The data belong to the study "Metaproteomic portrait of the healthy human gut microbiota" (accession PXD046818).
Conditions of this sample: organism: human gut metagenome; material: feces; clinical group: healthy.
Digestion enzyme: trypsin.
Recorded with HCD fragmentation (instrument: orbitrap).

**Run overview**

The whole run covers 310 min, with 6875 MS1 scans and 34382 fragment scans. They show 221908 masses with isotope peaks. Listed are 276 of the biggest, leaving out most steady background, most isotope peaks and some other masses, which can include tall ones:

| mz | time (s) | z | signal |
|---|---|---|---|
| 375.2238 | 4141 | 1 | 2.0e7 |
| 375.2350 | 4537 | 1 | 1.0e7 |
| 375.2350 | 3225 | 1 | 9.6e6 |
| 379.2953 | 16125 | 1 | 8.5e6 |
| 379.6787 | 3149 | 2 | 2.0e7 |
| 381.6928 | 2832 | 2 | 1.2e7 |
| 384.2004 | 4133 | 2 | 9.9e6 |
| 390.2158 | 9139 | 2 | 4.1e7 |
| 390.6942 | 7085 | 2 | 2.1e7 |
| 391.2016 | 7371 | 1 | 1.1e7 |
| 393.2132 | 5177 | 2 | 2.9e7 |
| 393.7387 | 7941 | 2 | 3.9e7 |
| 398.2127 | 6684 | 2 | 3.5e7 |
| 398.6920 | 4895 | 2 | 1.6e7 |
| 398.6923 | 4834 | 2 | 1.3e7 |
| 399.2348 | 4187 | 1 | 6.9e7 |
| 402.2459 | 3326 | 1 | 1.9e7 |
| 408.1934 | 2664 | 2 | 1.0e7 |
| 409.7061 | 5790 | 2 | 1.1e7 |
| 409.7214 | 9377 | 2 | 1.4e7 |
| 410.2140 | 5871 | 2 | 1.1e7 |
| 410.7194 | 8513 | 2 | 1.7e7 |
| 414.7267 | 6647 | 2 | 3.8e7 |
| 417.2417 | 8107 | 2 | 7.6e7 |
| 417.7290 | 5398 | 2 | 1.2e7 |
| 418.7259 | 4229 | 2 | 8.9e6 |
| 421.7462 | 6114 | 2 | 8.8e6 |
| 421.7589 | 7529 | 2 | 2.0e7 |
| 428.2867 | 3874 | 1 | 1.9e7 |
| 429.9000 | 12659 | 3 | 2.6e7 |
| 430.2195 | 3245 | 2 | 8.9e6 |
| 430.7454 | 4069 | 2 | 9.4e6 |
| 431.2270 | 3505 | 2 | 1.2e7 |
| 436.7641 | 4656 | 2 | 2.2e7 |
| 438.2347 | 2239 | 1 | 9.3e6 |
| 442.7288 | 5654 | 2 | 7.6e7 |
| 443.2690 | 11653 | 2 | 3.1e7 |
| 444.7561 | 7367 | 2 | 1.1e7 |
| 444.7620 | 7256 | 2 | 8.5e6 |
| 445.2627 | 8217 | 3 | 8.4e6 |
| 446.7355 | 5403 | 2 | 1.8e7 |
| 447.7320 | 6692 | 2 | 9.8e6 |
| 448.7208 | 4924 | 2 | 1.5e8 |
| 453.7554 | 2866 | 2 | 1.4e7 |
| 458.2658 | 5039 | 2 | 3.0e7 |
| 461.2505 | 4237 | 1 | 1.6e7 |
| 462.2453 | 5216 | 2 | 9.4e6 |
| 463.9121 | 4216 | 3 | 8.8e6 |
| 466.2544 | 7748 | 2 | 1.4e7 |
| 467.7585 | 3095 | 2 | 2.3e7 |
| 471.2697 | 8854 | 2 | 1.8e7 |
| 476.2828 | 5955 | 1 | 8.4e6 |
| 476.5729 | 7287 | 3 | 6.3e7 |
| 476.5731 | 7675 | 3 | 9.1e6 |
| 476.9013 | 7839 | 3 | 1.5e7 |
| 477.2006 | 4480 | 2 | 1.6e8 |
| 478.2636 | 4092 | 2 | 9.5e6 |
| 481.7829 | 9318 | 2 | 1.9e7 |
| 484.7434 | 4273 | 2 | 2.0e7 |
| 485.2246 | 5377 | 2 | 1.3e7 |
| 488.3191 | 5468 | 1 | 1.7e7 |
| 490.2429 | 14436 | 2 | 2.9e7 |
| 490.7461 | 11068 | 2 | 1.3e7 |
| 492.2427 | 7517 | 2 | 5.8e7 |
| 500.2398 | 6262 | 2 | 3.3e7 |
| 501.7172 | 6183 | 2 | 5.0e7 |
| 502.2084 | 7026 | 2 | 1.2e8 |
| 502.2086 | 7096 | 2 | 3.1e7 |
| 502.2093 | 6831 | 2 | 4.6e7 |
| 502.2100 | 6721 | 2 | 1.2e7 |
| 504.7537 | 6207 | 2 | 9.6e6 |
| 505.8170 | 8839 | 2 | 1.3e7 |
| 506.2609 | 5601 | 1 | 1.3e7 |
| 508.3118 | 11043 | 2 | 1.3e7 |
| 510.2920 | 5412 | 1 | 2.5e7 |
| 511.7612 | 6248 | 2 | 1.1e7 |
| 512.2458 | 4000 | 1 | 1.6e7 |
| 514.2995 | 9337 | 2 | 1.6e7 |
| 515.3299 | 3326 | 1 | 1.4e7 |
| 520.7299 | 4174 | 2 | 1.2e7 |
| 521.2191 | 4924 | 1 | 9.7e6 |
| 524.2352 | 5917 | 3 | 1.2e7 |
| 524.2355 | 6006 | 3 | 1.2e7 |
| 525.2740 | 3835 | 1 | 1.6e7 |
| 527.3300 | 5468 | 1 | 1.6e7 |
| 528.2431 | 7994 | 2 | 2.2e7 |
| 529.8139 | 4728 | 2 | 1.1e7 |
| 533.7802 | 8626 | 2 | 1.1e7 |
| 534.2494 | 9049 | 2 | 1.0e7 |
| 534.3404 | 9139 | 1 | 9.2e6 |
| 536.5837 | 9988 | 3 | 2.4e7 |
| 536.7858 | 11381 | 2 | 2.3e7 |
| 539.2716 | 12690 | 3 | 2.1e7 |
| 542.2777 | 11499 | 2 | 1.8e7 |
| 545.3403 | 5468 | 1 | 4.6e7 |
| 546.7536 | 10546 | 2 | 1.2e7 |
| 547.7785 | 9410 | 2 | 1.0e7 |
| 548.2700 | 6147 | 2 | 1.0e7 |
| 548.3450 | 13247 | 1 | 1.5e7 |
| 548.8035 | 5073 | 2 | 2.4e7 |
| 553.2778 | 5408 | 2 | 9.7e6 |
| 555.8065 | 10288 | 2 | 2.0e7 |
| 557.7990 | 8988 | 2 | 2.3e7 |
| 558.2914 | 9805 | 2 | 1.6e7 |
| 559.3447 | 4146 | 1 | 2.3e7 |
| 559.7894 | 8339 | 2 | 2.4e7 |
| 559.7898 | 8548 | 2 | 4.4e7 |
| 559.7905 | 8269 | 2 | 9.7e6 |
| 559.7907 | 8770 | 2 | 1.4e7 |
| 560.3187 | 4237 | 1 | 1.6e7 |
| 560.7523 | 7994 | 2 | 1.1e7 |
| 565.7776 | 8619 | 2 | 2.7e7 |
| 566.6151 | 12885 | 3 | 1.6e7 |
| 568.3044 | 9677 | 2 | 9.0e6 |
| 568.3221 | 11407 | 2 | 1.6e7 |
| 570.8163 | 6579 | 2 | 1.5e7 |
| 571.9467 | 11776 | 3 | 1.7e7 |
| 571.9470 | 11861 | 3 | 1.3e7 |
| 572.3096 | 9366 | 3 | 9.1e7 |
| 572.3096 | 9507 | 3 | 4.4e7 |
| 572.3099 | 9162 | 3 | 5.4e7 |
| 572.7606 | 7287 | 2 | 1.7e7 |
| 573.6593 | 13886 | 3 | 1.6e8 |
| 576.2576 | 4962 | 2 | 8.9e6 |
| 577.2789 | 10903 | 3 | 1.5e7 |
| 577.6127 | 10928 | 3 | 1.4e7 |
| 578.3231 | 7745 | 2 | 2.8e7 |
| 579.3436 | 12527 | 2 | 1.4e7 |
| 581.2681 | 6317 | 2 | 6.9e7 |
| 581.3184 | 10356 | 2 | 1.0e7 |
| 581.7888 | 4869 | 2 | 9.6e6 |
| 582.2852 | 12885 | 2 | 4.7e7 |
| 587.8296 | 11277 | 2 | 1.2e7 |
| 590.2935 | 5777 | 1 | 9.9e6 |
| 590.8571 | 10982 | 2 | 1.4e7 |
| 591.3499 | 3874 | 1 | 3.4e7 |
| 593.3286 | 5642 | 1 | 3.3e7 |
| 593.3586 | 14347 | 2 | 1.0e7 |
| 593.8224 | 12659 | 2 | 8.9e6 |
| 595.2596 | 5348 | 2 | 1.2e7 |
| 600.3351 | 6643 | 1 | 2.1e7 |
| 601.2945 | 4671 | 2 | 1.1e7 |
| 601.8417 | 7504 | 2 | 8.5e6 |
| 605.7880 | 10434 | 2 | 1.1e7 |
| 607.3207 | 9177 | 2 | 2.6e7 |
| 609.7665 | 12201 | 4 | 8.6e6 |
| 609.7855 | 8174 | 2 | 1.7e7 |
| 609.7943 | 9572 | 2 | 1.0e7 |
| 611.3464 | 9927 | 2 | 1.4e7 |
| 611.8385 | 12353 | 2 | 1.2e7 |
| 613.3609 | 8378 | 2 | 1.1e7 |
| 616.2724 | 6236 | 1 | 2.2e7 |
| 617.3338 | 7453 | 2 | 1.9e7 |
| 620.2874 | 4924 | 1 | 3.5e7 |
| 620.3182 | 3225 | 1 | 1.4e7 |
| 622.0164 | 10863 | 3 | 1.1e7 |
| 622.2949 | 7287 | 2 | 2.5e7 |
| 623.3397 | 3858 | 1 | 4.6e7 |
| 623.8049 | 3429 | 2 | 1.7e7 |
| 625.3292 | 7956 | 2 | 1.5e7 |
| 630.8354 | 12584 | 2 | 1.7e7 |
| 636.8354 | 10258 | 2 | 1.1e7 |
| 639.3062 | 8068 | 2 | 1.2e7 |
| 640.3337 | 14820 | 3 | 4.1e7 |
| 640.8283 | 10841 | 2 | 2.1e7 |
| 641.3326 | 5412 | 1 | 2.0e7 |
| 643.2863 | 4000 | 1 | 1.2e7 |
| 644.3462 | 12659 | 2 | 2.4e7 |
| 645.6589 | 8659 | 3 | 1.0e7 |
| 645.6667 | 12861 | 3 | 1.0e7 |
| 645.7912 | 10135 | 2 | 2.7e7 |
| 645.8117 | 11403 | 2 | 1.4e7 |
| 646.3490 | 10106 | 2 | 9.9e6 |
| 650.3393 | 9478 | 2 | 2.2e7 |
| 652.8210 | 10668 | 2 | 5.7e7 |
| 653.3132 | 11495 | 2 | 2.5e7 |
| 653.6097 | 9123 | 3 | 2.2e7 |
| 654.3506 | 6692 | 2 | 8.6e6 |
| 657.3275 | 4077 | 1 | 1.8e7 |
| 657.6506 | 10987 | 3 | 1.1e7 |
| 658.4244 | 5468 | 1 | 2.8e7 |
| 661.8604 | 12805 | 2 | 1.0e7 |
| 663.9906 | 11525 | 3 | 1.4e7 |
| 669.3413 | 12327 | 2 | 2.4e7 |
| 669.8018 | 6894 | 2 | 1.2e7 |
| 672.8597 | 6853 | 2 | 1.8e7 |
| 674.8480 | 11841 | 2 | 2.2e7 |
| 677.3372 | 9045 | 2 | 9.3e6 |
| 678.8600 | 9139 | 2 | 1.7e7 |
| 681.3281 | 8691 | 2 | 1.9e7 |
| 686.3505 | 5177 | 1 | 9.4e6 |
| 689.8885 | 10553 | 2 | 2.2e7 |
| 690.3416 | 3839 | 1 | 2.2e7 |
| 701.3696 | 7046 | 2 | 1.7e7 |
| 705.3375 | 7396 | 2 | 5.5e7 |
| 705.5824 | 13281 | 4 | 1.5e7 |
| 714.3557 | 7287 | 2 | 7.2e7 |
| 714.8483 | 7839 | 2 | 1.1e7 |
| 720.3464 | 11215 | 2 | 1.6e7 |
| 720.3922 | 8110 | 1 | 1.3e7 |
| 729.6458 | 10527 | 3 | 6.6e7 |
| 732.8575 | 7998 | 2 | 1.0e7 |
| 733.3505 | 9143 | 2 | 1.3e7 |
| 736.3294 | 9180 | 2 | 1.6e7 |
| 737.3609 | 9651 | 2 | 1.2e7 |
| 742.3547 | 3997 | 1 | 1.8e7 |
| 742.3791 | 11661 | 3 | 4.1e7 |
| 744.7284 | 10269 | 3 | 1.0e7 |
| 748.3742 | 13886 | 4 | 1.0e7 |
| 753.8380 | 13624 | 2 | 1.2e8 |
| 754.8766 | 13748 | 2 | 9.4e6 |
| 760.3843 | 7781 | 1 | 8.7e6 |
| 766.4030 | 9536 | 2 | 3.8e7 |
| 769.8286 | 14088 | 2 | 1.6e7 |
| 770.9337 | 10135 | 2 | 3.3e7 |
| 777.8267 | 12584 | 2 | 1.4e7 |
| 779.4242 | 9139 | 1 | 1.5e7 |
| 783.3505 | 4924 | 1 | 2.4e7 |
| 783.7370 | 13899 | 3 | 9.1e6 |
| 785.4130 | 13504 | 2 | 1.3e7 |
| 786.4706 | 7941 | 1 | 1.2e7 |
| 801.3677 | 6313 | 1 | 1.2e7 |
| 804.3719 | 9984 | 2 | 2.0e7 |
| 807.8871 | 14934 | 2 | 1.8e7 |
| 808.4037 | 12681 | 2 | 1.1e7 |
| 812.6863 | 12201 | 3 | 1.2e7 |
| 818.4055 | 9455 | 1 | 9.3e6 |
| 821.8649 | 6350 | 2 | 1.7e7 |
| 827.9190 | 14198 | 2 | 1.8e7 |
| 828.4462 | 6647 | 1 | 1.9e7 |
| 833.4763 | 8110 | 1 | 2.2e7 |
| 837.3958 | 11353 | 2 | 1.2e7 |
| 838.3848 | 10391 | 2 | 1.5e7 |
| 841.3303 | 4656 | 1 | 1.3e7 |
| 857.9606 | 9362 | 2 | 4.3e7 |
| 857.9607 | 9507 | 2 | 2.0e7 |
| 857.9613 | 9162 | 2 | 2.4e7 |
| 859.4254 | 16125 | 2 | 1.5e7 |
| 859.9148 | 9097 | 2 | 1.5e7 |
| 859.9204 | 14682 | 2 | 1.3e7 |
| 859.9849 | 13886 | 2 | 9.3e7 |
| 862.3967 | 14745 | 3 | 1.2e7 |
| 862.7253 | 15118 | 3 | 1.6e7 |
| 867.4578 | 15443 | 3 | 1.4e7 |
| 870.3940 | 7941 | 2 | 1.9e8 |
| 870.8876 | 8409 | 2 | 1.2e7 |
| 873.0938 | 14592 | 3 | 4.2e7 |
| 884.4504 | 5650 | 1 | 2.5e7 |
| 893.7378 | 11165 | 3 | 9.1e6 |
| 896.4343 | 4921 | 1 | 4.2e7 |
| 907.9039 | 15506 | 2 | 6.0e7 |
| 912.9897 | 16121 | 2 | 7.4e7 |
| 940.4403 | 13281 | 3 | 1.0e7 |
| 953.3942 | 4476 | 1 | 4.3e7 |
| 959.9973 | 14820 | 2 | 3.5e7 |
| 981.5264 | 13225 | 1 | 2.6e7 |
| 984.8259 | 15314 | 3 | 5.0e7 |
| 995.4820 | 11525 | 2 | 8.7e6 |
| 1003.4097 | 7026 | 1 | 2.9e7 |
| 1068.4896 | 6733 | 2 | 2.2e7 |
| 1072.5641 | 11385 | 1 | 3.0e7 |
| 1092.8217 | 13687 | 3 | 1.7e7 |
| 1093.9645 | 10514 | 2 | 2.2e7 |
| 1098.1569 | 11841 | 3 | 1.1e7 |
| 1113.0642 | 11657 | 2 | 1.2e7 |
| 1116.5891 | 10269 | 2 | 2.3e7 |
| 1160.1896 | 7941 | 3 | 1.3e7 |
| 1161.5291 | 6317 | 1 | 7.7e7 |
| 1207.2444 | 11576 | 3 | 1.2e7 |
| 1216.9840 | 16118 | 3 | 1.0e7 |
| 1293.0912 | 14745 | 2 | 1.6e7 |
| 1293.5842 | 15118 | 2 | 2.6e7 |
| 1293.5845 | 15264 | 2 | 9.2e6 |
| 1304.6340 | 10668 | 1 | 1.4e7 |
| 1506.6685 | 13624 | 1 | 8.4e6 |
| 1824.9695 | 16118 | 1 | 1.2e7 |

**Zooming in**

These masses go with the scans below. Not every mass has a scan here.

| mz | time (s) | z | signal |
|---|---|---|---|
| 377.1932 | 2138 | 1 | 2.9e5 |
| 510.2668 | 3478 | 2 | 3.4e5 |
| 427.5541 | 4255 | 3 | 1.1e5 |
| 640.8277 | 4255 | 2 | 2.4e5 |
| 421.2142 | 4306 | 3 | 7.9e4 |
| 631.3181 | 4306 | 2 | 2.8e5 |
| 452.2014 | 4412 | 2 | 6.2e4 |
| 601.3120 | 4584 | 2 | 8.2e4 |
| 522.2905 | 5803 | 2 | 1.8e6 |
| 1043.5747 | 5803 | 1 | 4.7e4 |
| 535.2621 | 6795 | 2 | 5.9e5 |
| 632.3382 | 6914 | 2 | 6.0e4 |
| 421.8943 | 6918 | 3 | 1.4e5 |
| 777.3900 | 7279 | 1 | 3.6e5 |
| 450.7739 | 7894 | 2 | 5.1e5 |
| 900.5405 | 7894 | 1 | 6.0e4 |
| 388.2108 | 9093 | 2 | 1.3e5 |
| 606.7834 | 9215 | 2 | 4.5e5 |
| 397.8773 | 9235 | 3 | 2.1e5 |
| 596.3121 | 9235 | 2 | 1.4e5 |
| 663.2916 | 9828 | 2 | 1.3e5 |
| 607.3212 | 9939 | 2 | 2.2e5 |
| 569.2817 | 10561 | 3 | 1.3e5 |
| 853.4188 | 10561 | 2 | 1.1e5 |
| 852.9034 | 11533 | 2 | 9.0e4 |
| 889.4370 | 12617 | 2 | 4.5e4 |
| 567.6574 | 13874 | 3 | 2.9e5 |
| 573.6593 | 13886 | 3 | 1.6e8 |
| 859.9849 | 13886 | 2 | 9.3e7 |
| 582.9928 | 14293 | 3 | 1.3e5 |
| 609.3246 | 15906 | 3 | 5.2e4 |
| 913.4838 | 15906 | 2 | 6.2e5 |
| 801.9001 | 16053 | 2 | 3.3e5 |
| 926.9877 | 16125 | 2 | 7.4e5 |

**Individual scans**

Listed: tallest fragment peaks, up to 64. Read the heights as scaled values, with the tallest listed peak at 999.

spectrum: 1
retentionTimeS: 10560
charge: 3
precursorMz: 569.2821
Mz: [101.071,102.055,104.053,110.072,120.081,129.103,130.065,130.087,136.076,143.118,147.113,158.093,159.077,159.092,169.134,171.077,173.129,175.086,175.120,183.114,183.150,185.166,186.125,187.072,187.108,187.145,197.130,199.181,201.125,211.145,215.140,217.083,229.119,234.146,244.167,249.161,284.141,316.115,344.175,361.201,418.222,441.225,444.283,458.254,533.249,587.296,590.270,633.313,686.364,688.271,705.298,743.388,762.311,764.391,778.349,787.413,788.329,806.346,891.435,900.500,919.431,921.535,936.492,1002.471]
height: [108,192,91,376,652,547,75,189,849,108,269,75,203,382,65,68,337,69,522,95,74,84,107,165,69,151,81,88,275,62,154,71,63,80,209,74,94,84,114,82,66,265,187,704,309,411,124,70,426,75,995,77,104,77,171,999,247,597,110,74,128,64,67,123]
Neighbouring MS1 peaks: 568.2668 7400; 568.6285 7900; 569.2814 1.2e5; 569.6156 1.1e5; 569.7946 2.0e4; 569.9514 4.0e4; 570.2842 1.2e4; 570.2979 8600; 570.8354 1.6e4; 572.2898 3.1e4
Peptide: RFNDGDTITVEPWR
Estimated confidence: firm, 99%
Marked peaks:
E immonium: 102.055
F immonium: 120.081
y1-17: 158.093
W immonium: 159.092
internal TV-28: 173.129
y1: 175.120
internal TV-18: 183.114
internal TI-28: 187.145
internal TI-18: 197.130
internal TV: 201.125
internal TI: 215.140
internal DT: 217.083
internal VE: 229.119
internal PW: 284.141
y2-17: 344.175
y2: 361.201
b3: 418.222
y3-17: 441.225
y3: 458.254
b4: 533.249
y4: 587.296
b5: 590.270
y5: 686.364
b6-17: 688.271
b6: 705.298
a7: 778.349
y6: 787.413
b7-18: 788.329
b7: 806.346
a8: 891.435
y7: 900.500
b8: 919.431
b9-18: 1002.471

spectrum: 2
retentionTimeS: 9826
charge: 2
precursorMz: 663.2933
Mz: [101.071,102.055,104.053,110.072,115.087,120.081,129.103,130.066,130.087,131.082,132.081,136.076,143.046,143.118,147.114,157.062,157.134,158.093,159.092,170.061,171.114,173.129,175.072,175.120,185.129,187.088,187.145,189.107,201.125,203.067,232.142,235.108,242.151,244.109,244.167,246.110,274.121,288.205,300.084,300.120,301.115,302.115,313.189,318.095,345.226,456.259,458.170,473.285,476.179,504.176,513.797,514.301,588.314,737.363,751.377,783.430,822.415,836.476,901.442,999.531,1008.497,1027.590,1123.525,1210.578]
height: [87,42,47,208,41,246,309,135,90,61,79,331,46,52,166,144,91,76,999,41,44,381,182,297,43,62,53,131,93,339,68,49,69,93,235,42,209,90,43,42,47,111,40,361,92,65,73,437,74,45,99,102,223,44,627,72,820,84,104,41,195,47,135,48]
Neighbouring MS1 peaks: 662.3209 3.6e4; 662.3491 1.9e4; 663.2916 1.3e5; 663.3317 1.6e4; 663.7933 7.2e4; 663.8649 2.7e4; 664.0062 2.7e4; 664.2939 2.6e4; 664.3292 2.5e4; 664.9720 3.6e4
Peptide: SDDWAYDQGIR
Estimated confidence: firm, 99%
Marked peaks:
Q immonium: 101.071
Y immonium: 136.076
internal GI-28: 143.118
y1-17: 158.093
W immonium: 159.092
internal GI: 171.114
a2: 175.072
y1: 175.120
b2: 203.067
internal AY: 235.108
internal DW-28: 274.121
y2: 288.205
b3-18: 300.084
internal DQG: 301.115
internal DW: 302.115
b3: 318.095
y3: 345.226
y4-17: 456.259
y4: 473.285
a4: 476.179
b4: 504.176
y5: 588.314
y6: 751.377
y7: 822.415
y8: 1008.497
y9: 1123.525

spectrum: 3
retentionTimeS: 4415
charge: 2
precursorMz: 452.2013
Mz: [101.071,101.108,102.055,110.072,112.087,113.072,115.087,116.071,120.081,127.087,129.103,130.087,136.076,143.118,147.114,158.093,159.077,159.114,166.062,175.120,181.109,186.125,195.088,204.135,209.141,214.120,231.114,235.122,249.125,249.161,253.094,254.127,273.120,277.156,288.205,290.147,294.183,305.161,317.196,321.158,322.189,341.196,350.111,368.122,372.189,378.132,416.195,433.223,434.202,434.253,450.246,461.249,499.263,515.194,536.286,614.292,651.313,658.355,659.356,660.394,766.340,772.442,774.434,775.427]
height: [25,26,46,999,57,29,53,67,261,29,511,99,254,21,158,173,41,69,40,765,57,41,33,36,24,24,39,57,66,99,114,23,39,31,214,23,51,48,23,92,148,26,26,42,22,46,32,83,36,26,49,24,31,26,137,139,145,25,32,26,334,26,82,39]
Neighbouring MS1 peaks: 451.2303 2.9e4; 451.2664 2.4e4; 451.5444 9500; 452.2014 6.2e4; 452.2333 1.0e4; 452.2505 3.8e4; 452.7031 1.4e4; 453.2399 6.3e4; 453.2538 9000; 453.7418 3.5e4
Peptide: HDDFVDR
Estimated confidence: firm, 99%
Marked peaks:
H immonium: 110.072
R-17 immonium: 112.087
F immonium: 120.081
y1-17: 158.093
y1: 175.120
b2: 253.094
y2-17: 273.120
y2: 290.147
b3-18: 350.111
b3: 368.122
y3-17: 372.189
internal DDF: 378.132
b4: 515.194
y4: 536.286
y5: 651.313
y6: 766.340

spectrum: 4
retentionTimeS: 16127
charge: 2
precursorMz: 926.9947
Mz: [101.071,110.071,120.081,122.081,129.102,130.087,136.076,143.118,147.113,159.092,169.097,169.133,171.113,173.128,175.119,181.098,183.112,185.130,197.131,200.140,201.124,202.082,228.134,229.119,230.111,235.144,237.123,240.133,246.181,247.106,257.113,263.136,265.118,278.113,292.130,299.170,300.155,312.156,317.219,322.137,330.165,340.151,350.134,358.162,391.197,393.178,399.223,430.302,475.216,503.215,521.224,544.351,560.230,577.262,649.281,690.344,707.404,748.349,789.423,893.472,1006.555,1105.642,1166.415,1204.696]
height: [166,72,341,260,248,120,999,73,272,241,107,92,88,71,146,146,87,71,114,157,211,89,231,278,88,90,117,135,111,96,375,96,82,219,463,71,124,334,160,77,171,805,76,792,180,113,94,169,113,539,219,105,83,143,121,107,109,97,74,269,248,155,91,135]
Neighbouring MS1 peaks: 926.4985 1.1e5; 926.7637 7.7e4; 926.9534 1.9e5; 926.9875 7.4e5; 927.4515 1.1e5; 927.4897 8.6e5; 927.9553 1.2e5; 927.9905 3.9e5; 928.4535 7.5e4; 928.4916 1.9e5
Peptide: (+27.99)-DLTYQVVLGEYNLAVK
Estimated confidence: good, 90%
Marked peaks:
Q immonium: 101.071
y1-18: 129.102
y1-17: 130.087
Y immonium: 136.076
internal LG-28: 143.118
y1: 147.113
internal LG: 171.113
internal LA: 185.130
internal QV-28: 200.140
internal QV: 228.134
a2: 229.119
internal TY-28: 237.123
y2: 246.181
internal TY-18: 247.106
b2: 257.113
internal TY: 265.118
internal YN: 278.113
internal YQ: 292.130
internal NLA: 299.170
internal LGE: 300.155
y3: 317.219
a3: 330.165
b3-18: 340.151
internal GEY: 350.134
b3: 358.162
internal YQV: 391.197
internal TYQ: 393.178
internal VLGE: 399.223
y4: 430.302
b4-18: 503.215
b4: 521.224
b5: 649.281
y6: 707.404
b6: 748.349
y8: 893.472
y9: 1006.555
y11: 1204.696

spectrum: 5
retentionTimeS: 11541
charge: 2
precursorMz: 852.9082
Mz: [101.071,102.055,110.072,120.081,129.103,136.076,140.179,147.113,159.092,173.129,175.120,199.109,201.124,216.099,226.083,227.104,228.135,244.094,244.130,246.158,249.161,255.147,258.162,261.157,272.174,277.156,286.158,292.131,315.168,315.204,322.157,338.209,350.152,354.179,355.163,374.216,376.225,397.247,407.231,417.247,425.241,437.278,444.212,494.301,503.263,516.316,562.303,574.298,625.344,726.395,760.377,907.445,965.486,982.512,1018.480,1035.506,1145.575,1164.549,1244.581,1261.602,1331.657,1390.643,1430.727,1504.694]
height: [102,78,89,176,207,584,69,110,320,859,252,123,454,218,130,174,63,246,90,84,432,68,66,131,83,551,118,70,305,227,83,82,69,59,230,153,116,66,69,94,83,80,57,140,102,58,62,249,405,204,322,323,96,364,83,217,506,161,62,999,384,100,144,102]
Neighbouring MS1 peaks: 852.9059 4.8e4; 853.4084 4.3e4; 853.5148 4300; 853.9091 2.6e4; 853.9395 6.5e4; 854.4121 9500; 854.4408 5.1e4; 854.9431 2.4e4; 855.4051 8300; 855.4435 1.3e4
Peptide: SINEPEQFWAEQAR
Estimated confidence: firm, 99%
Marked peaks:
Q immonium: 101.071
E immonium: 102.055
F immonium: 120.081
W immonium: 159.092
a2: 173.129
y1: 175.120
internal EP-28: 199.109
b2: 201.124
internal NE-28: 216.099
internal NE-18: 226.083
internal EP: 227.104
internal IN: 228.135
internal NE: 244.094
y2: 246.158
b3: 315.168
internal PEQ: 355.163
y3: 374.216
b4: 444.212
y4: 503.263
y5: 574.298
y6: 760.377
y7: 907.445
y8-17: 1018.480
y8: 1035.506
y9: 1164.549
y10-17: 1244.581
y10: 1261.602
y11: 1390.643
y12: 1504.694

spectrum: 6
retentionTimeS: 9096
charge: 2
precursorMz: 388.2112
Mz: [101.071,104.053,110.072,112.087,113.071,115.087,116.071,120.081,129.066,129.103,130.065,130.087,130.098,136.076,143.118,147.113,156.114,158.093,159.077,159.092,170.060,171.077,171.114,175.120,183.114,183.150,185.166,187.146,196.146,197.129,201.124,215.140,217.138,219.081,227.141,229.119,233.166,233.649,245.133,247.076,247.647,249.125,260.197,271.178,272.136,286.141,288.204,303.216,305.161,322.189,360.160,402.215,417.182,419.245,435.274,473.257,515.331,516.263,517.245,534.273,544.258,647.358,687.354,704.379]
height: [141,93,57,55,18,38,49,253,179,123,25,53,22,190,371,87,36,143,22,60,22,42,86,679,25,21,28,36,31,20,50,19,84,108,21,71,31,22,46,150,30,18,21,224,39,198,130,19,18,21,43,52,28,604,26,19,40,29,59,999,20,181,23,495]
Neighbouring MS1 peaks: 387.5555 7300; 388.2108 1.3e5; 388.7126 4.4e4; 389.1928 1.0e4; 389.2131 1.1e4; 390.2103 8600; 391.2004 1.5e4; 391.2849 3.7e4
Peptide: AGLDMLR
Estimated confidence: firm, 99%
Marked peaks:
a2: 101.071
M immonium: 104.053
R-17 immonium: 112.087
b2: 129.066
internal GL-28: 143.118
y1-17: 158.093
internal GL: 171.114
y1: 175.120
internal LD-28: 201.124
internal ML-28: 217.138
internal DM-28: 219.081
internal LD: 229.119
internal ML: 245.133
internal DM: 247.076
y2-17: 271.178
internal GLD: 286.141
y2: 288.204
internal LDM: 360.160
y3-17: 402.215
internal GLDM: 417.182
y3: 419.245
y4-18: 516.263
y4-17: 517.245
y4: 534.273
y5: 647.358
y6-17: 687.354
y6: 704.379

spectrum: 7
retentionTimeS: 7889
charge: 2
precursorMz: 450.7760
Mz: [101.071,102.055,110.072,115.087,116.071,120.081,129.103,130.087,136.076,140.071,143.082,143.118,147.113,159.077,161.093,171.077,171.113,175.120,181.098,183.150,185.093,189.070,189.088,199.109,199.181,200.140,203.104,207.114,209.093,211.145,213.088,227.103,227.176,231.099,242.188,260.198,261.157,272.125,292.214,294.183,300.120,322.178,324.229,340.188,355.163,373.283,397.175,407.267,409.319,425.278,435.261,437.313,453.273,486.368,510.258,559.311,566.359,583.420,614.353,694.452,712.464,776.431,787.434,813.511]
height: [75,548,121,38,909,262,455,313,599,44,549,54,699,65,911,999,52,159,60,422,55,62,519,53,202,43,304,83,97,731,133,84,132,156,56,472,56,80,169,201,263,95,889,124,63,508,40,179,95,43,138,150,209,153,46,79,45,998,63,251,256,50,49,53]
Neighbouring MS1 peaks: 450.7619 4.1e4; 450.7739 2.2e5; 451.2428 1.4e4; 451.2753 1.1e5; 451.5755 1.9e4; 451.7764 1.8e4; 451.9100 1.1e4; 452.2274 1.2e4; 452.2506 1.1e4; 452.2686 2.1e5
Peptide: STEPILIK
Estimated confidence: firm, 99%
Marked peaks:
E immonium: 102.055
y1-18: 129.103
y1-17: 130.087
y1: 147.113
a2: 161.093
b2-18: 171.077
internal PI-28: 183.150
b2: 189.088
internal EP-28: 199.109
internal IL-28: 199.181
internal TE-28: 203.104
internal EP-18: 209.093
internal PI: 211.145
internal TE-18: 213.088
internal EP: 227.103
internal IL: 227.176
internal TE: 231.099
y2-18: 242.188
y2: 260.198
y5(2+): 292.214
b3-18: 300.120
internal EPI-18: 322.178
internal PIL: 324.229
internal EPI: 340.188
y3: 373.283
b4-18: 397.175
internal PILI: 437.313
internal EPIL: 453.273
y4: 486.368
b5-18: 510.258
y5: 583.420
y6-18: 694.452
y6: 712.464
y7: 813.511

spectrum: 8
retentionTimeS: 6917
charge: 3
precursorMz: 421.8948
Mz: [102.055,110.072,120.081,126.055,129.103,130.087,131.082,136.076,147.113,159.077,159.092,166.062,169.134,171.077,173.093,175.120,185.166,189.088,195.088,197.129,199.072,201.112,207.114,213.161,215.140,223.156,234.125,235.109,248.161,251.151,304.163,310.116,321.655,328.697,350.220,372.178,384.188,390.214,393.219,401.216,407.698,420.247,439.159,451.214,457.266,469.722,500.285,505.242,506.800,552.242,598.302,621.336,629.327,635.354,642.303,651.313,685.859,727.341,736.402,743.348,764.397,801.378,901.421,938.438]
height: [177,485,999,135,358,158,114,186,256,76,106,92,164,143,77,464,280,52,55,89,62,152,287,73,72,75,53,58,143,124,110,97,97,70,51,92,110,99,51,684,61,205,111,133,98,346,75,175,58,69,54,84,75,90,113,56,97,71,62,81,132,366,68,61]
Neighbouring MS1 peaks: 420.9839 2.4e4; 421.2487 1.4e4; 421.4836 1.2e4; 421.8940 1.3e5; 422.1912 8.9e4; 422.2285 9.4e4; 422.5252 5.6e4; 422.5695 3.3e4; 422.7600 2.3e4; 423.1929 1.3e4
Peptide: LVLHGDEVPER
Estimated confidence: firm, 99%
Marked peaks:
E immonium: 102.055
H immonium: 110.072
y1: 175.120
a2: 185.166
y3(2+): 201.112
b2: 213.161
y2: 304.163
internal HGD: 310.116
internal VLH: 350.220
y3-17: 384.188
y3: 401.216
internal HGDE: 439.159
y8(2+): 469.722
y4: 500.285
y5: 629.327
b6: 635.354
a7: 736.402
b7: 764.397
y7: 801.378
y8: 938.438

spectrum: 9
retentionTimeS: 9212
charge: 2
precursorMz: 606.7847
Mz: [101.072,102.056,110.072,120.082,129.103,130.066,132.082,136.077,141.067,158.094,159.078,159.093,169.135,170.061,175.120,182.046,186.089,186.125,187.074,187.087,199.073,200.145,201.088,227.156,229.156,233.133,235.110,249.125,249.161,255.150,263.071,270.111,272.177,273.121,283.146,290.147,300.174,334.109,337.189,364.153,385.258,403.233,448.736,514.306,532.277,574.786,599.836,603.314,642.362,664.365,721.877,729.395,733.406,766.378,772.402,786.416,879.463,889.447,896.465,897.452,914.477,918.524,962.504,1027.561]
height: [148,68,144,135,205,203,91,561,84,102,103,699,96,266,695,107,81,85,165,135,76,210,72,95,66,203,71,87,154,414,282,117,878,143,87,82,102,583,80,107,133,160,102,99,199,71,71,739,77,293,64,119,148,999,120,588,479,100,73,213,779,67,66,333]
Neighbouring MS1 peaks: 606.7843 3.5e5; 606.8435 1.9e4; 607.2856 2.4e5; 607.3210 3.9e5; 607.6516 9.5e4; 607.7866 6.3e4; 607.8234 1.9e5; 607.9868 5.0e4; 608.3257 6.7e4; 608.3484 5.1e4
Peptide: ADM(+15.99)LYAEIDR
Estimated confidence: firm, 99%
Marked peaks:
E immonium: 102.056
Y immonium: 136.077
y1-17: 158.094
a2: 159.078
y1: 175.120
b2: 187.074
b3-64: 270.111
y2-17: 273.121
y2: 290.147
b3: 334.109
internal YAE: 364.153
y3: 403.233
y4: 532.277
prec-64(2+): 574.786
y5: 603.314
y6: 766.378
y7: 879.463
y8-64: 962.504

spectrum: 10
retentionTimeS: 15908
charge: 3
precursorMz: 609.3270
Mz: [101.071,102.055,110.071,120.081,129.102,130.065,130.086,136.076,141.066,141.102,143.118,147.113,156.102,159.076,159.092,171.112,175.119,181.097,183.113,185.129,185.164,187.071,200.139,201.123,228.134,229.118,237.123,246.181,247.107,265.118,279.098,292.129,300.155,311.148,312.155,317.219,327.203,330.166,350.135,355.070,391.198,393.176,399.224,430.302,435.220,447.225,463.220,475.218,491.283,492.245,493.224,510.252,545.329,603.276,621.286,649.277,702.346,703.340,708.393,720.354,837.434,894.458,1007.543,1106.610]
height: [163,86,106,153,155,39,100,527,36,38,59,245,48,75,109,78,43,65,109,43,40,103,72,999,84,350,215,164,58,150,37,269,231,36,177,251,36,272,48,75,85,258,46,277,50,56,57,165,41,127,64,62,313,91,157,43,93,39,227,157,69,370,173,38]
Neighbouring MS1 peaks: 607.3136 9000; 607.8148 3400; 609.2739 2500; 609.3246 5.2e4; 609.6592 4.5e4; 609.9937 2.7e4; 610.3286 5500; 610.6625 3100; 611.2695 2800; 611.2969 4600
Relative to scan 4, this peptide measures about 27.02 Da lighter. The peaks in common include scan 4's y1, y2, y3 and y4.
Peptide: DLTYQVVLGEYN(+0.98)LAVK
Estimated confidence: firm, 99%
Marked peaks:
Q immonium: 101.071
E immonium: 102.055
y1-18: 129.102
y1-17: 130.086
Y immonium: 136.076
internal LG-28: 143.118
y1: 147.113
internal GE-28: 159.076
internal LG: 171.112
internal LA: 185.129
internal GE: 187.071
internal QV-28: 200.139
a2: 201.123
internal QV: 228.134
b2: 229.118
internal TY-28: 237.123
y2: 246.181
internal TY-18: 247.107
internal TY: 265.118
internal YN(+0.98): 279.098
internal YQ: 292.129
internal LGE: 300.155
b3-18: 312.155
y3: 317.219
internal QVV: 327.203
b3: 330.166
internal GEY: 350.135
internal YQV: 391.198
internal TYQ: 393.176
internal VLGE: 399.224
y4: 430.302
internal LGEY: 463.220
b4-18: 475.218
internal TYQV: 492.245
b4: 493.224
y5: 545.329
b5-18: 603.276
b5: 621.286
b6-18: 702.346
y6: 708.393
b6: 720.354
y7: 837.434
y8: 894.458
y9: 1007.543
y10: 1106.610

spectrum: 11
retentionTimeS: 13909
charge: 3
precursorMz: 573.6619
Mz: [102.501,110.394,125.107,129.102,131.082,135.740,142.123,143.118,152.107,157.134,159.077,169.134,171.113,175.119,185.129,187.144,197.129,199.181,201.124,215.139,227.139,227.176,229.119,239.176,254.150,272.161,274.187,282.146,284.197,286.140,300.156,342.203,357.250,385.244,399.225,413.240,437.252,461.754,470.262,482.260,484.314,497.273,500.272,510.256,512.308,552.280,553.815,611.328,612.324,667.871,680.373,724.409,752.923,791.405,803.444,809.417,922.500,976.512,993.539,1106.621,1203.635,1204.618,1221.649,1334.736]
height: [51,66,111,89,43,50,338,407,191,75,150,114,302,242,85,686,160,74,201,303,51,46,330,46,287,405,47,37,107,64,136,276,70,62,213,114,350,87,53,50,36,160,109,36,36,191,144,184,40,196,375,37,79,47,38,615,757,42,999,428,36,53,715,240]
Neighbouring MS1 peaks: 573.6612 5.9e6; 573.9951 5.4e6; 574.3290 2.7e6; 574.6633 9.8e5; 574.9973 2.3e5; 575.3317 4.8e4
Peptide: LTGLLDLALEKDYVR
Estimated confidence: firm, 99%
Marked peaks:
internal TG-28: 131.082
internal GL-28: 143.118
internal LA-28: 157.134
internal TG: 159.077
internal GL: 171.113
y1: 175.119
internal LA: 185.129
a2: 187.144
b2-18: 197.129
internal LL-28: 199.181
internal LD-28: 201.124
b2: 215.139
internal LL: 227.176
internal LD: 229.119
b3-18: 254.150
b3: 272.161
y2: 274.187
internal GLL: 284.197
internal DLA: 300.156
internal LLD: 342.203
a4: 357.250
b4: 385.244
internal GLLD: 399.225
internal LDLA: 413.240
y3: 437.252
y7(2+): 461.754
y8(2+): 497.273
y4: 552.280
y9(2+): 553.815
y10(2+): 611.328
y11(2+): 667.871
y5: 680.373
y12(2+): 724.409
y13(2+): 752.923
y6-18: 791.405
y14(2+): 803.444
y6: 809.417
y7: 922.500
y8-17: 976.512
y8: 993.539
y9: 1106.621
y10-18: 1203.635
y10-17: 1204.618
y10: 1221.649
y11: 1334.736

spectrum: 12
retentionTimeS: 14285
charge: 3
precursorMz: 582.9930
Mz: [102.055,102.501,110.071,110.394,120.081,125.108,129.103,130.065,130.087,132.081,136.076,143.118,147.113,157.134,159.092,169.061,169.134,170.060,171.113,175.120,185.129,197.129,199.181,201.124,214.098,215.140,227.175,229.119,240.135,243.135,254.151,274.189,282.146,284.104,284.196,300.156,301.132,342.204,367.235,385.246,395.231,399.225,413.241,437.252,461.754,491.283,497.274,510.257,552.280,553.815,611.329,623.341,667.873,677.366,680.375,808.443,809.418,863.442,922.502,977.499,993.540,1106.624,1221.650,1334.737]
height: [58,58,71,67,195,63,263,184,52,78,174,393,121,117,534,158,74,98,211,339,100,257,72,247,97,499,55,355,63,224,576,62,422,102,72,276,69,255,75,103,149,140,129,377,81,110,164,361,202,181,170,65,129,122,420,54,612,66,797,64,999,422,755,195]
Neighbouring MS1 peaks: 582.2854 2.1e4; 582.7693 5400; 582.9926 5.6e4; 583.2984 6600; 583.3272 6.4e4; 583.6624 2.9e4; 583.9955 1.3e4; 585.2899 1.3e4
Peptide: LT(+27.99)GLLDLALEKDYVR
Estimated confidence: tentative, 40%
Also possible: (+27.99)-LTGLLDLALEKDYVR (speculative, 20%); something unlisted (tentative, 40%)
Marked peaks, taking the likeliest candidate:
E immonium: 102.055
Y immonium: 136.076
internal GL-28: 143.118
internal LA-28: 157.134
internal GL: 171.113
y1: 175.120
internal LA: 185.129
internal LL-28: 199.181
internal LD-28: 201.124
a2: 215.140
internal LL: 227.175
internal LD: 229.119
b2: 243.135
y2: 274.189
b3-18: 282.146
internal GLL: 284.196
b3: 300.156
internal LLD: 342.204
a4: 385.246
b4-18: 395.231
internal GLLD: 399.225
b4: 413.241
y3: 437.252
y7(2+): 461.754
y8(2+): 497.274
y4: 552.280
y9(2+): 553.815
y10(2+): 611.329
b6-18: 623.341
y11(2+): 667.873
y5: 680.375
y14-18(2+): 808.443
y6: 809.418
y7: 922.502
y8: 993.540
y9: 1106.624
y10: 1221.650
y11: 1334.737

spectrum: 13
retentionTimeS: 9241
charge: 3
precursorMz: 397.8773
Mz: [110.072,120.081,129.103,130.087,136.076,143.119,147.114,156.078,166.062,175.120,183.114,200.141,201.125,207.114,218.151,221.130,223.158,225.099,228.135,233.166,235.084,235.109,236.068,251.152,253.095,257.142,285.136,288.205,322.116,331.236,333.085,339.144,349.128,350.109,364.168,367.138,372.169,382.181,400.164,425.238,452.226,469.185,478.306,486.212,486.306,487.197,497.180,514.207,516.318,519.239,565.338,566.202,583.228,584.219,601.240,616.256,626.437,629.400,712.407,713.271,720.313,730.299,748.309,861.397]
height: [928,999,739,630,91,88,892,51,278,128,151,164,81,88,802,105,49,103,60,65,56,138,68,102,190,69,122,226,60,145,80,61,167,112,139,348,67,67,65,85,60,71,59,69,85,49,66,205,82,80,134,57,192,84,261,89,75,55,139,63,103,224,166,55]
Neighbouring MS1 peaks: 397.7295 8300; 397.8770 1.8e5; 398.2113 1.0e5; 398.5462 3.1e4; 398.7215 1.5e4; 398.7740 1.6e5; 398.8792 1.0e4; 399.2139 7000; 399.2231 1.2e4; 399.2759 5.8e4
Peptide: LNDHFSFIAK
Estimated confidence: firm, 99%
Marked peaks:
H immonium: 110.072
F immonium: 120.081
y1-18: 129.103
y1-17: 130.087
y1: 147.114
a2: 200.141
y2-17: 201.125
internal FS-28: 207.114
y2: 218.151
internal DH-28: 225.099
b2: 228.135
internal FS: 235.109
internal DH: 253.095
internal HF-28: 257.142
internal HF: 285.136
y3: 331.236
internal FSF-18: 364.168
internal NDH: 367.138
internal HFS: 372.169
internal FSF: 382.181
internal DHF: 400.164
y7(2+): 425.238
y4: 478.306
internal DHFS: 487.197
internal NDHF: 514.207
internal HFSF: 519.239
y5: 565.338
y6: 712.407
b7: 861.397

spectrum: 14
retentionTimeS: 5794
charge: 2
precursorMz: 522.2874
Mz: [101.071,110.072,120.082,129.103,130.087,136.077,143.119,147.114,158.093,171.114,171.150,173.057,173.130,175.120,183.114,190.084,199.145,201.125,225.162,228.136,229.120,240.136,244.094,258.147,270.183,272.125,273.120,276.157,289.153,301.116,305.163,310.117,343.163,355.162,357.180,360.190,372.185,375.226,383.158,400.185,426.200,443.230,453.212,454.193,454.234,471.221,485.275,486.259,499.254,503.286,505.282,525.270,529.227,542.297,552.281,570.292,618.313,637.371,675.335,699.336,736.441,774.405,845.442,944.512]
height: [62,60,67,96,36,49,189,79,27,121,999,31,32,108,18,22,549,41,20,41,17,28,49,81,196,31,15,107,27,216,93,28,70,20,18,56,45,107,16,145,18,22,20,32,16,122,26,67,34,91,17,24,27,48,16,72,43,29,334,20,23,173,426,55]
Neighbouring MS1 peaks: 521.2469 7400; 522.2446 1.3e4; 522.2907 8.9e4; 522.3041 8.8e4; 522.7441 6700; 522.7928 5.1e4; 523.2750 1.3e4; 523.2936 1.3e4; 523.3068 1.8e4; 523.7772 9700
Peptide: VVAVGDQVEK
Estimated confidence: good, 90%
Marked peaks:
Q immonium: 101.071
y1-18: 129.103
y1-17: 130.087
internal VA-28: 143.119
y1: 147.114
internal VA: 171.114
a2: 171.150
internal GD: 173.057
b2: 199.145
internal VE-28: 201.125
internal QV: 228.136
internal VE: 229.120
internal DQ: 244.094
y2-18: 258.147
b3: 270.183
internal VGD: 272.125
y2: 276.157
internal GDQ: 301.116
internal DQV: 343.163
internal QVE: 357.180
y3: 375.226
internal VGDQ: 400.185
y4-18: 485.275
y4-17: 486.259
y4: 503.286
y5: 618.313
y6: 675.335
y7: 774.405
y8: 845.442
y9: 944.512

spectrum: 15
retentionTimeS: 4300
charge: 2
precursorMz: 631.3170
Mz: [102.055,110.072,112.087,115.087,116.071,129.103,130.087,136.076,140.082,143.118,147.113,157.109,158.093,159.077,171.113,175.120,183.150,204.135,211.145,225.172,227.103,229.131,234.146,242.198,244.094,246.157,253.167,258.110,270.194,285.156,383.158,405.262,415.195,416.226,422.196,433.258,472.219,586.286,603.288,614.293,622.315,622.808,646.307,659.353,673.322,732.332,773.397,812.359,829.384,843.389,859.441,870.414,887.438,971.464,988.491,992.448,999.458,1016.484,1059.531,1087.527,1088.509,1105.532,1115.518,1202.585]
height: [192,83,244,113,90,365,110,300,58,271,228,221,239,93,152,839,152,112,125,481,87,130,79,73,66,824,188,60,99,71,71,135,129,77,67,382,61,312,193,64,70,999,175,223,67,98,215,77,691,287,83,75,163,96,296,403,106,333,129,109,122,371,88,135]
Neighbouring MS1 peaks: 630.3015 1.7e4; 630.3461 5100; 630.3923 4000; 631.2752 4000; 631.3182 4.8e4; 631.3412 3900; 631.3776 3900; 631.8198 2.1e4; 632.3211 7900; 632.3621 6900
Peptide: RLYPENNEAR
Estimated confidence: firm, 99%
Marked peaks:
E immonium: 102.055
R-17 immonium: 112.087
Y immonium: 136.076
y1-18: 157.109
y1-17: 158.093
y1: 175.120
internal PE: 227.103
y2-17: 229.131
a2: 242.198
internal EN: 244.094
y2: 246.157
b2-17: 253.167
b2: 270.194
a3: 405.262
y7(2+): 415.195
b3: 433.258
y4-17: 472.219
y5: 603.288
prec-18(2+): 622.315
prec-17(2+): 622.808
b5: 659.353
y6: 732.332
b6: 773.397
y7-17: 812.359
y7: 829.384
a7: 859.441
b7-17: 870.414
b7: 887.438
a8: 988.491
y8: 992.448
b8-17: 999.458
b8: 1016.484
a9: 1059.531
b9: 1087.527
y9-17: 1088.509
y9: 1105.532

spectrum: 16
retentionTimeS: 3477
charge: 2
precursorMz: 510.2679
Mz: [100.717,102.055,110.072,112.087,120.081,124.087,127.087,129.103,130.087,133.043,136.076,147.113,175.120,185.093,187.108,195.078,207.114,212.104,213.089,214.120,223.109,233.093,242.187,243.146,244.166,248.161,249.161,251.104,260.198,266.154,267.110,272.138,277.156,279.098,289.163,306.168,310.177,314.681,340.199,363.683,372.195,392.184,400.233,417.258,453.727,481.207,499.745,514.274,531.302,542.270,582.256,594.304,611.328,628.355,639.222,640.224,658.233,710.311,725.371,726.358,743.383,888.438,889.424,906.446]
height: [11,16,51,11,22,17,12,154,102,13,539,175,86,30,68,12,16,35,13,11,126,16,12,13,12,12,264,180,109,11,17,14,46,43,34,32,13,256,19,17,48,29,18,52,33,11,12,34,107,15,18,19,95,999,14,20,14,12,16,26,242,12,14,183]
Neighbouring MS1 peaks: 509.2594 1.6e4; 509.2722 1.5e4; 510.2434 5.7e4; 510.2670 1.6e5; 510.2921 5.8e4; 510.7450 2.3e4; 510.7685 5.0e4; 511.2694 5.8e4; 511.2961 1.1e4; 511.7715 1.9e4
Peptide: IYDPNKNR
Estimated confidence: firm, 99%
Marked peaks:
R-17 immonium: 112.087
Y immonium: 136.076
y1: 175.120
internal DP-28: 185.093
internal PN: 212.104
internal DP: 213.089
internal NK: 243.146
a2: 249.161
internal YD-28: 251.104
y4(2+): 266.154
y2-17: 272.138
b2: 277.156
internal YD: 279.098
y2: 289.163
y5-17(2+): 306.168
y5(2+): 314.681
internal PNK: 340.199
y6-17(2+): 363.683
y6(2+): 372.195
b3: 392.184
y3-17: 400.233
y3: 417.258
y7(2+): 453.727
y4-17: 514.274
y4: 531.302
y5-17: 611.328
y5: 628.355
y6-18: 725.371
y6-17: 726.358
y6: 743.383
y7-18: 888.438
y7-17: 889.424
y7: 906.446

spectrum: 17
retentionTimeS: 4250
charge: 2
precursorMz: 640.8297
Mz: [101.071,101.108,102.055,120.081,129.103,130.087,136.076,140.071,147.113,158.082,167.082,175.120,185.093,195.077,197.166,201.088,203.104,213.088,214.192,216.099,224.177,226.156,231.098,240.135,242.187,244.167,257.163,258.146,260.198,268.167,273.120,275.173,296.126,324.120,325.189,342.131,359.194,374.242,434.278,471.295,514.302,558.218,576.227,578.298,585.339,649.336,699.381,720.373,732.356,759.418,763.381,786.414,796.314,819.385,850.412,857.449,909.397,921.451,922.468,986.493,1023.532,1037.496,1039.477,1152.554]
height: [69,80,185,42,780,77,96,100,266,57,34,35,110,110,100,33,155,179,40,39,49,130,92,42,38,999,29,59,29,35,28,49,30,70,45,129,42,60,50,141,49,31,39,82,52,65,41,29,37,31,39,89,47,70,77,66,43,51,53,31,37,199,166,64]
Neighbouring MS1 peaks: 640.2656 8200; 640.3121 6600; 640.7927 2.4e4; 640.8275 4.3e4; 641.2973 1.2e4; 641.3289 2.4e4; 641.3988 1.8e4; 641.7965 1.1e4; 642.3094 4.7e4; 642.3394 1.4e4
Peptide: KLGYSGNTTDPK
Estimated confidence: firm, 99%
Marked peaks:
a1: 101.108
y1-18: 129.103
y1-17: 130.087
Y immonium: 136.076
y1: 147.113
a2: 214.192
b2-18: 224.177
y2-18: 226.156
b2: 242.187
y2: 244.167
internal GNT: 273.120
y3: 359.194
b7: 720.373
y7: 732.356
y8: 819.385
b9: 922.468
b10: 1037.496
y10: 1039.477
y11: 1152.554

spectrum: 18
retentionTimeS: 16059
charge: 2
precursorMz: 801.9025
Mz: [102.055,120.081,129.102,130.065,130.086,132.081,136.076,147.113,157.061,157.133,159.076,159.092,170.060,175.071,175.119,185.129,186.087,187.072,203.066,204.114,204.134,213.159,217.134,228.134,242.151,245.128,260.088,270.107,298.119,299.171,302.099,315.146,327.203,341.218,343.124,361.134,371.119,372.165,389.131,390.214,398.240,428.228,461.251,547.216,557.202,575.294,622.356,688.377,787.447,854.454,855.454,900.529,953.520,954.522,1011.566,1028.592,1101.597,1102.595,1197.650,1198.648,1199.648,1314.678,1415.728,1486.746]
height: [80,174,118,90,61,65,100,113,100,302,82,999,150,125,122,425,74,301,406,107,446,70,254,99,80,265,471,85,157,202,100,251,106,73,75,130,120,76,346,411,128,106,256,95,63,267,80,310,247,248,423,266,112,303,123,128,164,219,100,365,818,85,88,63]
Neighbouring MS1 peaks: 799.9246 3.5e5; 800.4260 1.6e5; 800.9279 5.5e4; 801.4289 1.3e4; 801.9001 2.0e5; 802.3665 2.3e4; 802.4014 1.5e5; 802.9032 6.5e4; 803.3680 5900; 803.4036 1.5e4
Peptide: SDGEWQLVLNAWGK
Estimated confidence: firm, 99%
Marked peaks:
E immonium: 102.055
y1-18: 129.102
y1-17: 130.086
y1: 147.113
internal GE-28: 159.076
W immonium: 159.092
a2: 175.071
internal NA: 186.087
internal GE: 187.072
b2: 203.066
y2: 204.134
internal LV: 213.159
internal LN: 228.134
internal QL: 242.151
b3: 260.088
internal LNA: 299.171
internal DGE: 302.099
internal WQ: 315.146
internal VLN: 327.203
internal QLV: 341.218
a4: 361.134
b4-18: 371.119
internal NAW: 372.165
b4: 389.131
y3: 390.214
internal VLNA: 398.240
internal WQL: 428.228
y4: 461.251
b5-18: 557.202
y5: 575.294
y6: 688.377
y7: 787.447
y8: 900.529
y9-17: 1011.566
y9: 1028.592
y10-17: 1197.650

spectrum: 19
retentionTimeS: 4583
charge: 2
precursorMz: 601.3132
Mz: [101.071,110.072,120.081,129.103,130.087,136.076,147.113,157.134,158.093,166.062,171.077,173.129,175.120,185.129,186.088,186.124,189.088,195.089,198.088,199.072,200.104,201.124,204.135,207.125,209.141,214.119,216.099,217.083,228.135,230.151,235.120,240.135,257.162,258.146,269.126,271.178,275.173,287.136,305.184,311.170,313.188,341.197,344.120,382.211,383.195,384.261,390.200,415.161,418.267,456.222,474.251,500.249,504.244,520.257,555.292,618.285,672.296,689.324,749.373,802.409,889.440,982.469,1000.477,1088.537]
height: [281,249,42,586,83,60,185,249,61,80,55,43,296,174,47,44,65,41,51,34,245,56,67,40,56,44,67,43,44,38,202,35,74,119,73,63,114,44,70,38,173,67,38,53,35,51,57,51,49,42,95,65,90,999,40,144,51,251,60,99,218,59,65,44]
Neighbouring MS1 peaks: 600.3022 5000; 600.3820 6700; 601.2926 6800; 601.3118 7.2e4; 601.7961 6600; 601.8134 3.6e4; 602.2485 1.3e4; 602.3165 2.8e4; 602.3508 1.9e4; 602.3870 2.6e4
Peptide: LAQSLANNDQK
Estimated confidence: firm, 99%
Marked peaks:
Q immonium: 101.071
y1-18: 129.103
y1-17: 130.087
y1: 147.113
a2: 157.134
b2: 185.129
y2-18: 257.162
y2-17: 258.146
internal AQS-18: 269.126
y2: 275.173
internal AQS: 287.136
b3: 313.188
internal NND: 344.120
b4-18: 382.211
b4-17: 383.195
y3: 390.200
internal ANND: 415.161
y9-18(2+): 500.249
y4: 504.244
y5: 618.285
y6-17: 672.296
y6: 689.324
y7: 802.409
y8: 889.440
y9-17: 1000.477
y10: 1088.537

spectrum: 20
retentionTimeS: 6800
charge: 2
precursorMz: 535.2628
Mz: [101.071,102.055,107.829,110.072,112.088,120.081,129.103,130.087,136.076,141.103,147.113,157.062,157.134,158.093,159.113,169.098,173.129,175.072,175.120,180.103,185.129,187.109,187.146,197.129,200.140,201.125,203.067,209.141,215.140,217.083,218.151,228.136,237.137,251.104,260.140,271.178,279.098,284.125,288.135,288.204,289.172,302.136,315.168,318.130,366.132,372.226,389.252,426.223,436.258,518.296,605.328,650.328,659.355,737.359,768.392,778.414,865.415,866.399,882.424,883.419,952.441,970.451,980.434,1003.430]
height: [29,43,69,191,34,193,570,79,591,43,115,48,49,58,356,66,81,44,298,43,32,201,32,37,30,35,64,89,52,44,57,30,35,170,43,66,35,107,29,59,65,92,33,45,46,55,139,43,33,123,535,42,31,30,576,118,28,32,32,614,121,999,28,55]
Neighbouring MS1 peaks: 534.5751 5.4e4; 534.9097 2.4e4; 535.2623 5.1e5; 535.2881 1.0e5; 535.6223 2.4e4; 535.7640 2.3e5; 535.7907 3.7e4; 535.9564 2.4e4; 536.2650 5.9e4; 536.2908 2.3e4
Peptide: VSDYSETLR
Estimated confidence: firm, 99%
Marked peaks:
E immonium: 102.055
R-17 immonium: 112.088
Y immonium: 136.076
y1-17: 158.093
a2: 159.113
b2-18: 169.098
internal SD-28: 175.072
y1: 175.120
b2: 187.109
internal TL-28: 187.146
internal TL-18: 197.129
internal SD: 203.067
internal TL: 215.140
internal SE: 217.083
internal YS: 251.104
y2-17: 271.178
internal DY: 279.098
b3-18: 284.125
y2: 288.204
b3: 302.136
internal SET: 318.130
internal SDY: 366.132
y3-17: 372.226
y3: 389.252
y4: 518.296
y5: 605.328
y6: 768.392
y7-18: 865.415
y7-17: 866.399
y7: 883.419
y8-18: 952.441
y8: 970.451

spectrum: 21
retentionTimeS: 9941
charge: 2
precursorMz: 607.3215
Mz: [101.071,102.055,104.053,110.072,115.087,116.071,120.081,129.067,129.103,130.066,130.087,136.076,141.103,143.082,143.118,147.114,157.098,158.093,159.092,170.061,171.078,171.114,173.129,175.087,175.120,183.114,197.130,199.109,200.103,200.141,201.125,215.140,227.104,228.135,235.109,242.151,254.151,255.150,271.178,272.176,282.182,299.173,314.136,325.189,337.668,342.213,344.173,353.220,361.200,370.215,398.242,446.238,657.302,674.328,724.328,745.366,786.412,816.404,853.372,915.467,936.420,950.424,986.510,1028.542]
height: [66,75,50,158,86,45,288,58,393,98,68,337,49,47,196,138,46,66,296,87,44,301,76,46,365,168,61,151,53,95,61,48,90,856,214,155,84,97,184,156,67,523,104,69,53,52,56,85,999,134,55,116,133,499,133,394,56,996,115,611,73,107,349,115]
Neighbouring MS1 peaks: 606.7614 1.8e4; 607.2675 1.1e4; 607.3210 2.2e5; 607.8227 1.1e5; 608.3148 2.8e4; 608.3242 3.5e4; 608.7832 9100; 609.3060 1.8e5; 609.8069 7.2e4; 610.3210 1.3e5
Peptide: AGVAVAAPTDWR
Estimated confidence: firm, 99%
Marked peaks:
a2: 101.071
internal AA-28: 115.087
b2: 129.067
internal GV-28: 129.103
internal AA: 143.082
internal VA-28: 143.118
internal GV: 157.098
y1-17: 158.093
W immonium: 159.092
internal VA: 171.114
y1: 175.120
internal PT: 199.109
a3: 200.141
b3: 228.135
internal AVA: 242.151
a4: 271.178
b4: 299.173
internal PTD: 314.136
y2-17: 344.173
y2: 361.200
b5: 398.242
y5-17: 657.302
y5: 674.328
y6: 745.366
y7: 816.404
y8: 915.467
y9: 986.510

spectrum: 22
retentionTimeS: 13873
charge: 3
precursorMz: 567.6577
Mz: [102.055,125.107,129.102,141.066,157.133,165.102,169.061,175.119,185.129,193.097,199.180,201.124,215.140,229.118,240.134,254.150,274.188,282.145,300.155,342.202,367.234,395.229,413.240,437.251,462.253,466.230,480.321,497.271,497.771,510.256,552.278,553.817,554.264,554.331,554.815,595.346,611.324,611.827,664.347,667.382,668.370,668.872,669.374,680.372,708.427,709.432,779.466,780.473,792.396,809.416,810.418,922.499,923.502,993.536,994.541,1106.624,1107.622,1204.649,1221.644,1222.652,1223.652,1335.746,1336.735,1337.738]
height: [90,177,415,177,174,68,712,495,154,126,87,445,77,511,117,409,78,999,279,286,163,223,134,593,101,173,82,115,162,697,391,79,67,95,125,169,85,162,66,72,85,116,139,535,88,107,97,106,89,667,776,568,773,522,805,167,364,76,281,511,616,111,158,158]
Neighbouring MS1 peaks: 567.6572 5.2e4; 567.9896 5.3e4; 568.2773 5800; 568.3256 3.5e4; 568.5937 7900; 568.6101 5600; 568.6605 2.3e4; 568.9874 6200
Compared with scan 11, this peptide measures about 18.01 Da lighter. The peaks in common include that scan's y6, y7, y8, y8(2+), y9, y9(2+), y10 and y10(2+). Moved by the same mass: that scan's b3 to 254.150, b4 to 367.234.
Peptide: LT(-18.01)GLLDLALEKDYVR
Estimated confidence: tentative, 60%
Also possible: something unlisted (tentative, 40%)
Marked peaks:
E immonium: 102.055
y1: 175.119
b3: 254.150
y2: 274.188
internal DLA: 300.155
internal LLD: 342.202
b4: 367.234
internal LDLA: 413.240
y3: 437.251
b5: 480.321
y8(2+): 497.271
y4: 552.278
y9(2+): 553.817
b6: 595.346
y10(2+): 611.324
y5: 680.372
b7: 708.427
b8: 779.466
y6-17: 792.396
y6: 809.416
y7: 922.499
y8: 993.536
y9: 1106.624
y10: 1221.644

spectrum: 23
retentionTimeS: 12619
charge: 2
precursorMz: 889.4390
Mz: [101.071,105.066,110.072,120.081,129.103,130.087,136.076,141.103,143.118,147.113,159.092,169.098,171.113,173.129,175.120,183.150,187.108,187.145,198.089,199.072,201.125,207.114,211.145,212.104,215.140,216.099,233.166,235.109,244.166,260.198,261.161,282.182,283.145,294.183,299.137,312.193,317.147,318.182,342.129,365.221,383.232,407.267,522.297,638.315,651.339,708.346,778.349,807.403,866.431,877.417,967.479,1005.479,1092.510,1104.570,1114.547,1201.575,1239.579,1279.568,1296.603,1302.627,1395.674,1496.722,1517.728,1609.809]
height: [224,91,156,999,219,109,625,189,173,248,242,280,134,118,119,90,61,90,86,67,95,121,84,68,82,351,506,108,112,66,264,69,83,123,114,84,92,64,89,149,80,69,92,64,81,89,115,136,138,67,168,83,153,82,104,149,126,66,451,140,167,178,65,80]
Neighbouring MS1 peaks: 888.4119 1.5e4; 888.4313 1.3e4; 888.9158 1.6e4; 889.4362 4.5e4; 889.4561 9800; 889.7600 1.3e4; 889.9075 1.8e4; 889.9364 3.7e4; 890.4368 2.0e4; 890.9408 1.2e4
Peptide: APLTVGFSQVGSESGWR
Estimated confidence: good, 90%
Marked peaks:
Q immonium: 101.071
F immonium: 120.081
a2: 141.103
W immonium: 159.092
b2: 169.098
y1: 175.120
b3: 282.182
internal PLT-18: 294.183
internal PLT: 312.193
b4-18: 365.221
b4: 383.232
y7: 778.349
y8: 877.417
y9: 1005.479
y10: 1092.510
y11: 1239.579
y12-17: 1279.568
y12: 1296.603
y13: 1395.674
y14: 1496.722
y15: 1609.809

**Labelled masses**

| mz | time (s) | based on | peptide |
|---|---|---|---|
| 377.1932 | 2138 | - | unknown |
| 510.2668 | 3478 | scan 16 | IYDPNKNR |
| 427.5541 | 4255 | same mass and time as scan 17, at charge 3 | KLGYSGNTTDPK |
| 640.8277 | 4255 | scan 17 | KLGYSGNTTDPK |
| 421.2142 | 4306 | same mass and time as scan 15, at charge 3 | RLYPENNEAR |
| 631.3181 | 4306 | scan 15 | RLYPENNEAR |
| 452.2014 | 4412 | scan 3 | HDDFVDR |
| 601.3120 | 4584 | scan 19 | LAQSLANNDQK |
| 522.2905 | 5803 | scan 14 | VVAVGDQVEK |
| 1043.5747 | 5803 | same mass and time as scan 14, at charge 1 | VVAVGDQVEK |
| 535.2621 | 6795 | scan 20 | VSDYSETLR |
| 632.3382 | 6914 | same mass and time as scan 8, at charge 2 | LVLHGDEVPER |
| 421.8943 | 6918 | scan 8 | LVLHGDEVPER |
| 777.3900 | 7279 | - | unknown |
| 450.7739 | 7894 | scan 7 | STEPILIK |
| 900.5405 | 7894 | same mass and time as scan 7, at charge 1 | STEPILIK |
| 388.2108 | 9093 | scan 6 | AGLDMLR |
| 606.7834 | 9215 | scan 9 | ADM(+15.99)LYAEIDR |
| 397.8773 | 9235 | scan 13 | LNDHFSFIAK |
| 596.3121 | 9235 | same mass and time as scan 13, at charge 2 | LNDHFSFIAK |
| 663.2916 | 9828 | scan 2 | SDDWAYDQGIR |
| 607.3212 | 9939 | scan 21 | AGVAVAAPTDWR |
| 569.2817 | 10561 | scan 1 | RFNDGDTITVEPWR |
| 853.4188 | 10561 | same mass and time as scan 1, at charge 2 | RFNDGDTITVEPWR |
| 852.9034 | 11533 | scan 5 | SINEPEQFWAEQAR |
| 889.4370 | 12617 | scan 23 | APLTVGFSQVGSESGWR |
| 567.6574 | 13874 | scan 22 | LT(-18.01)GLLDLALEKDYVR (uncertain) |
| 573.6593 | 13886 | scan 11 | LTGLLDLALEKDYVR |
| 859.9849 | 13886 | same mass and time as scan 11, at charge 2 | LTGLLDLALEKDYVR |
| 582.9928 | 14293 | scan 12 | LT(+27.99)GLLDLALEKDYVR (only a guess) |
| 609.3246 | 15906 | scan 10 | DLTYQVVLGEYN(+0.98)LAVK |
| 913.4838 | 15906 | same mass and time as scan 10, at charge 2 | DLTYQVVLGEYN(+0.98)LAVK |
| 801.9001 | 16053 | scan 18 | SDGEWQLVLNAWGK |
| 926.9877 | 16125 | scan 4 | (+27.99)-DLTYQVVLGEYNLAVK |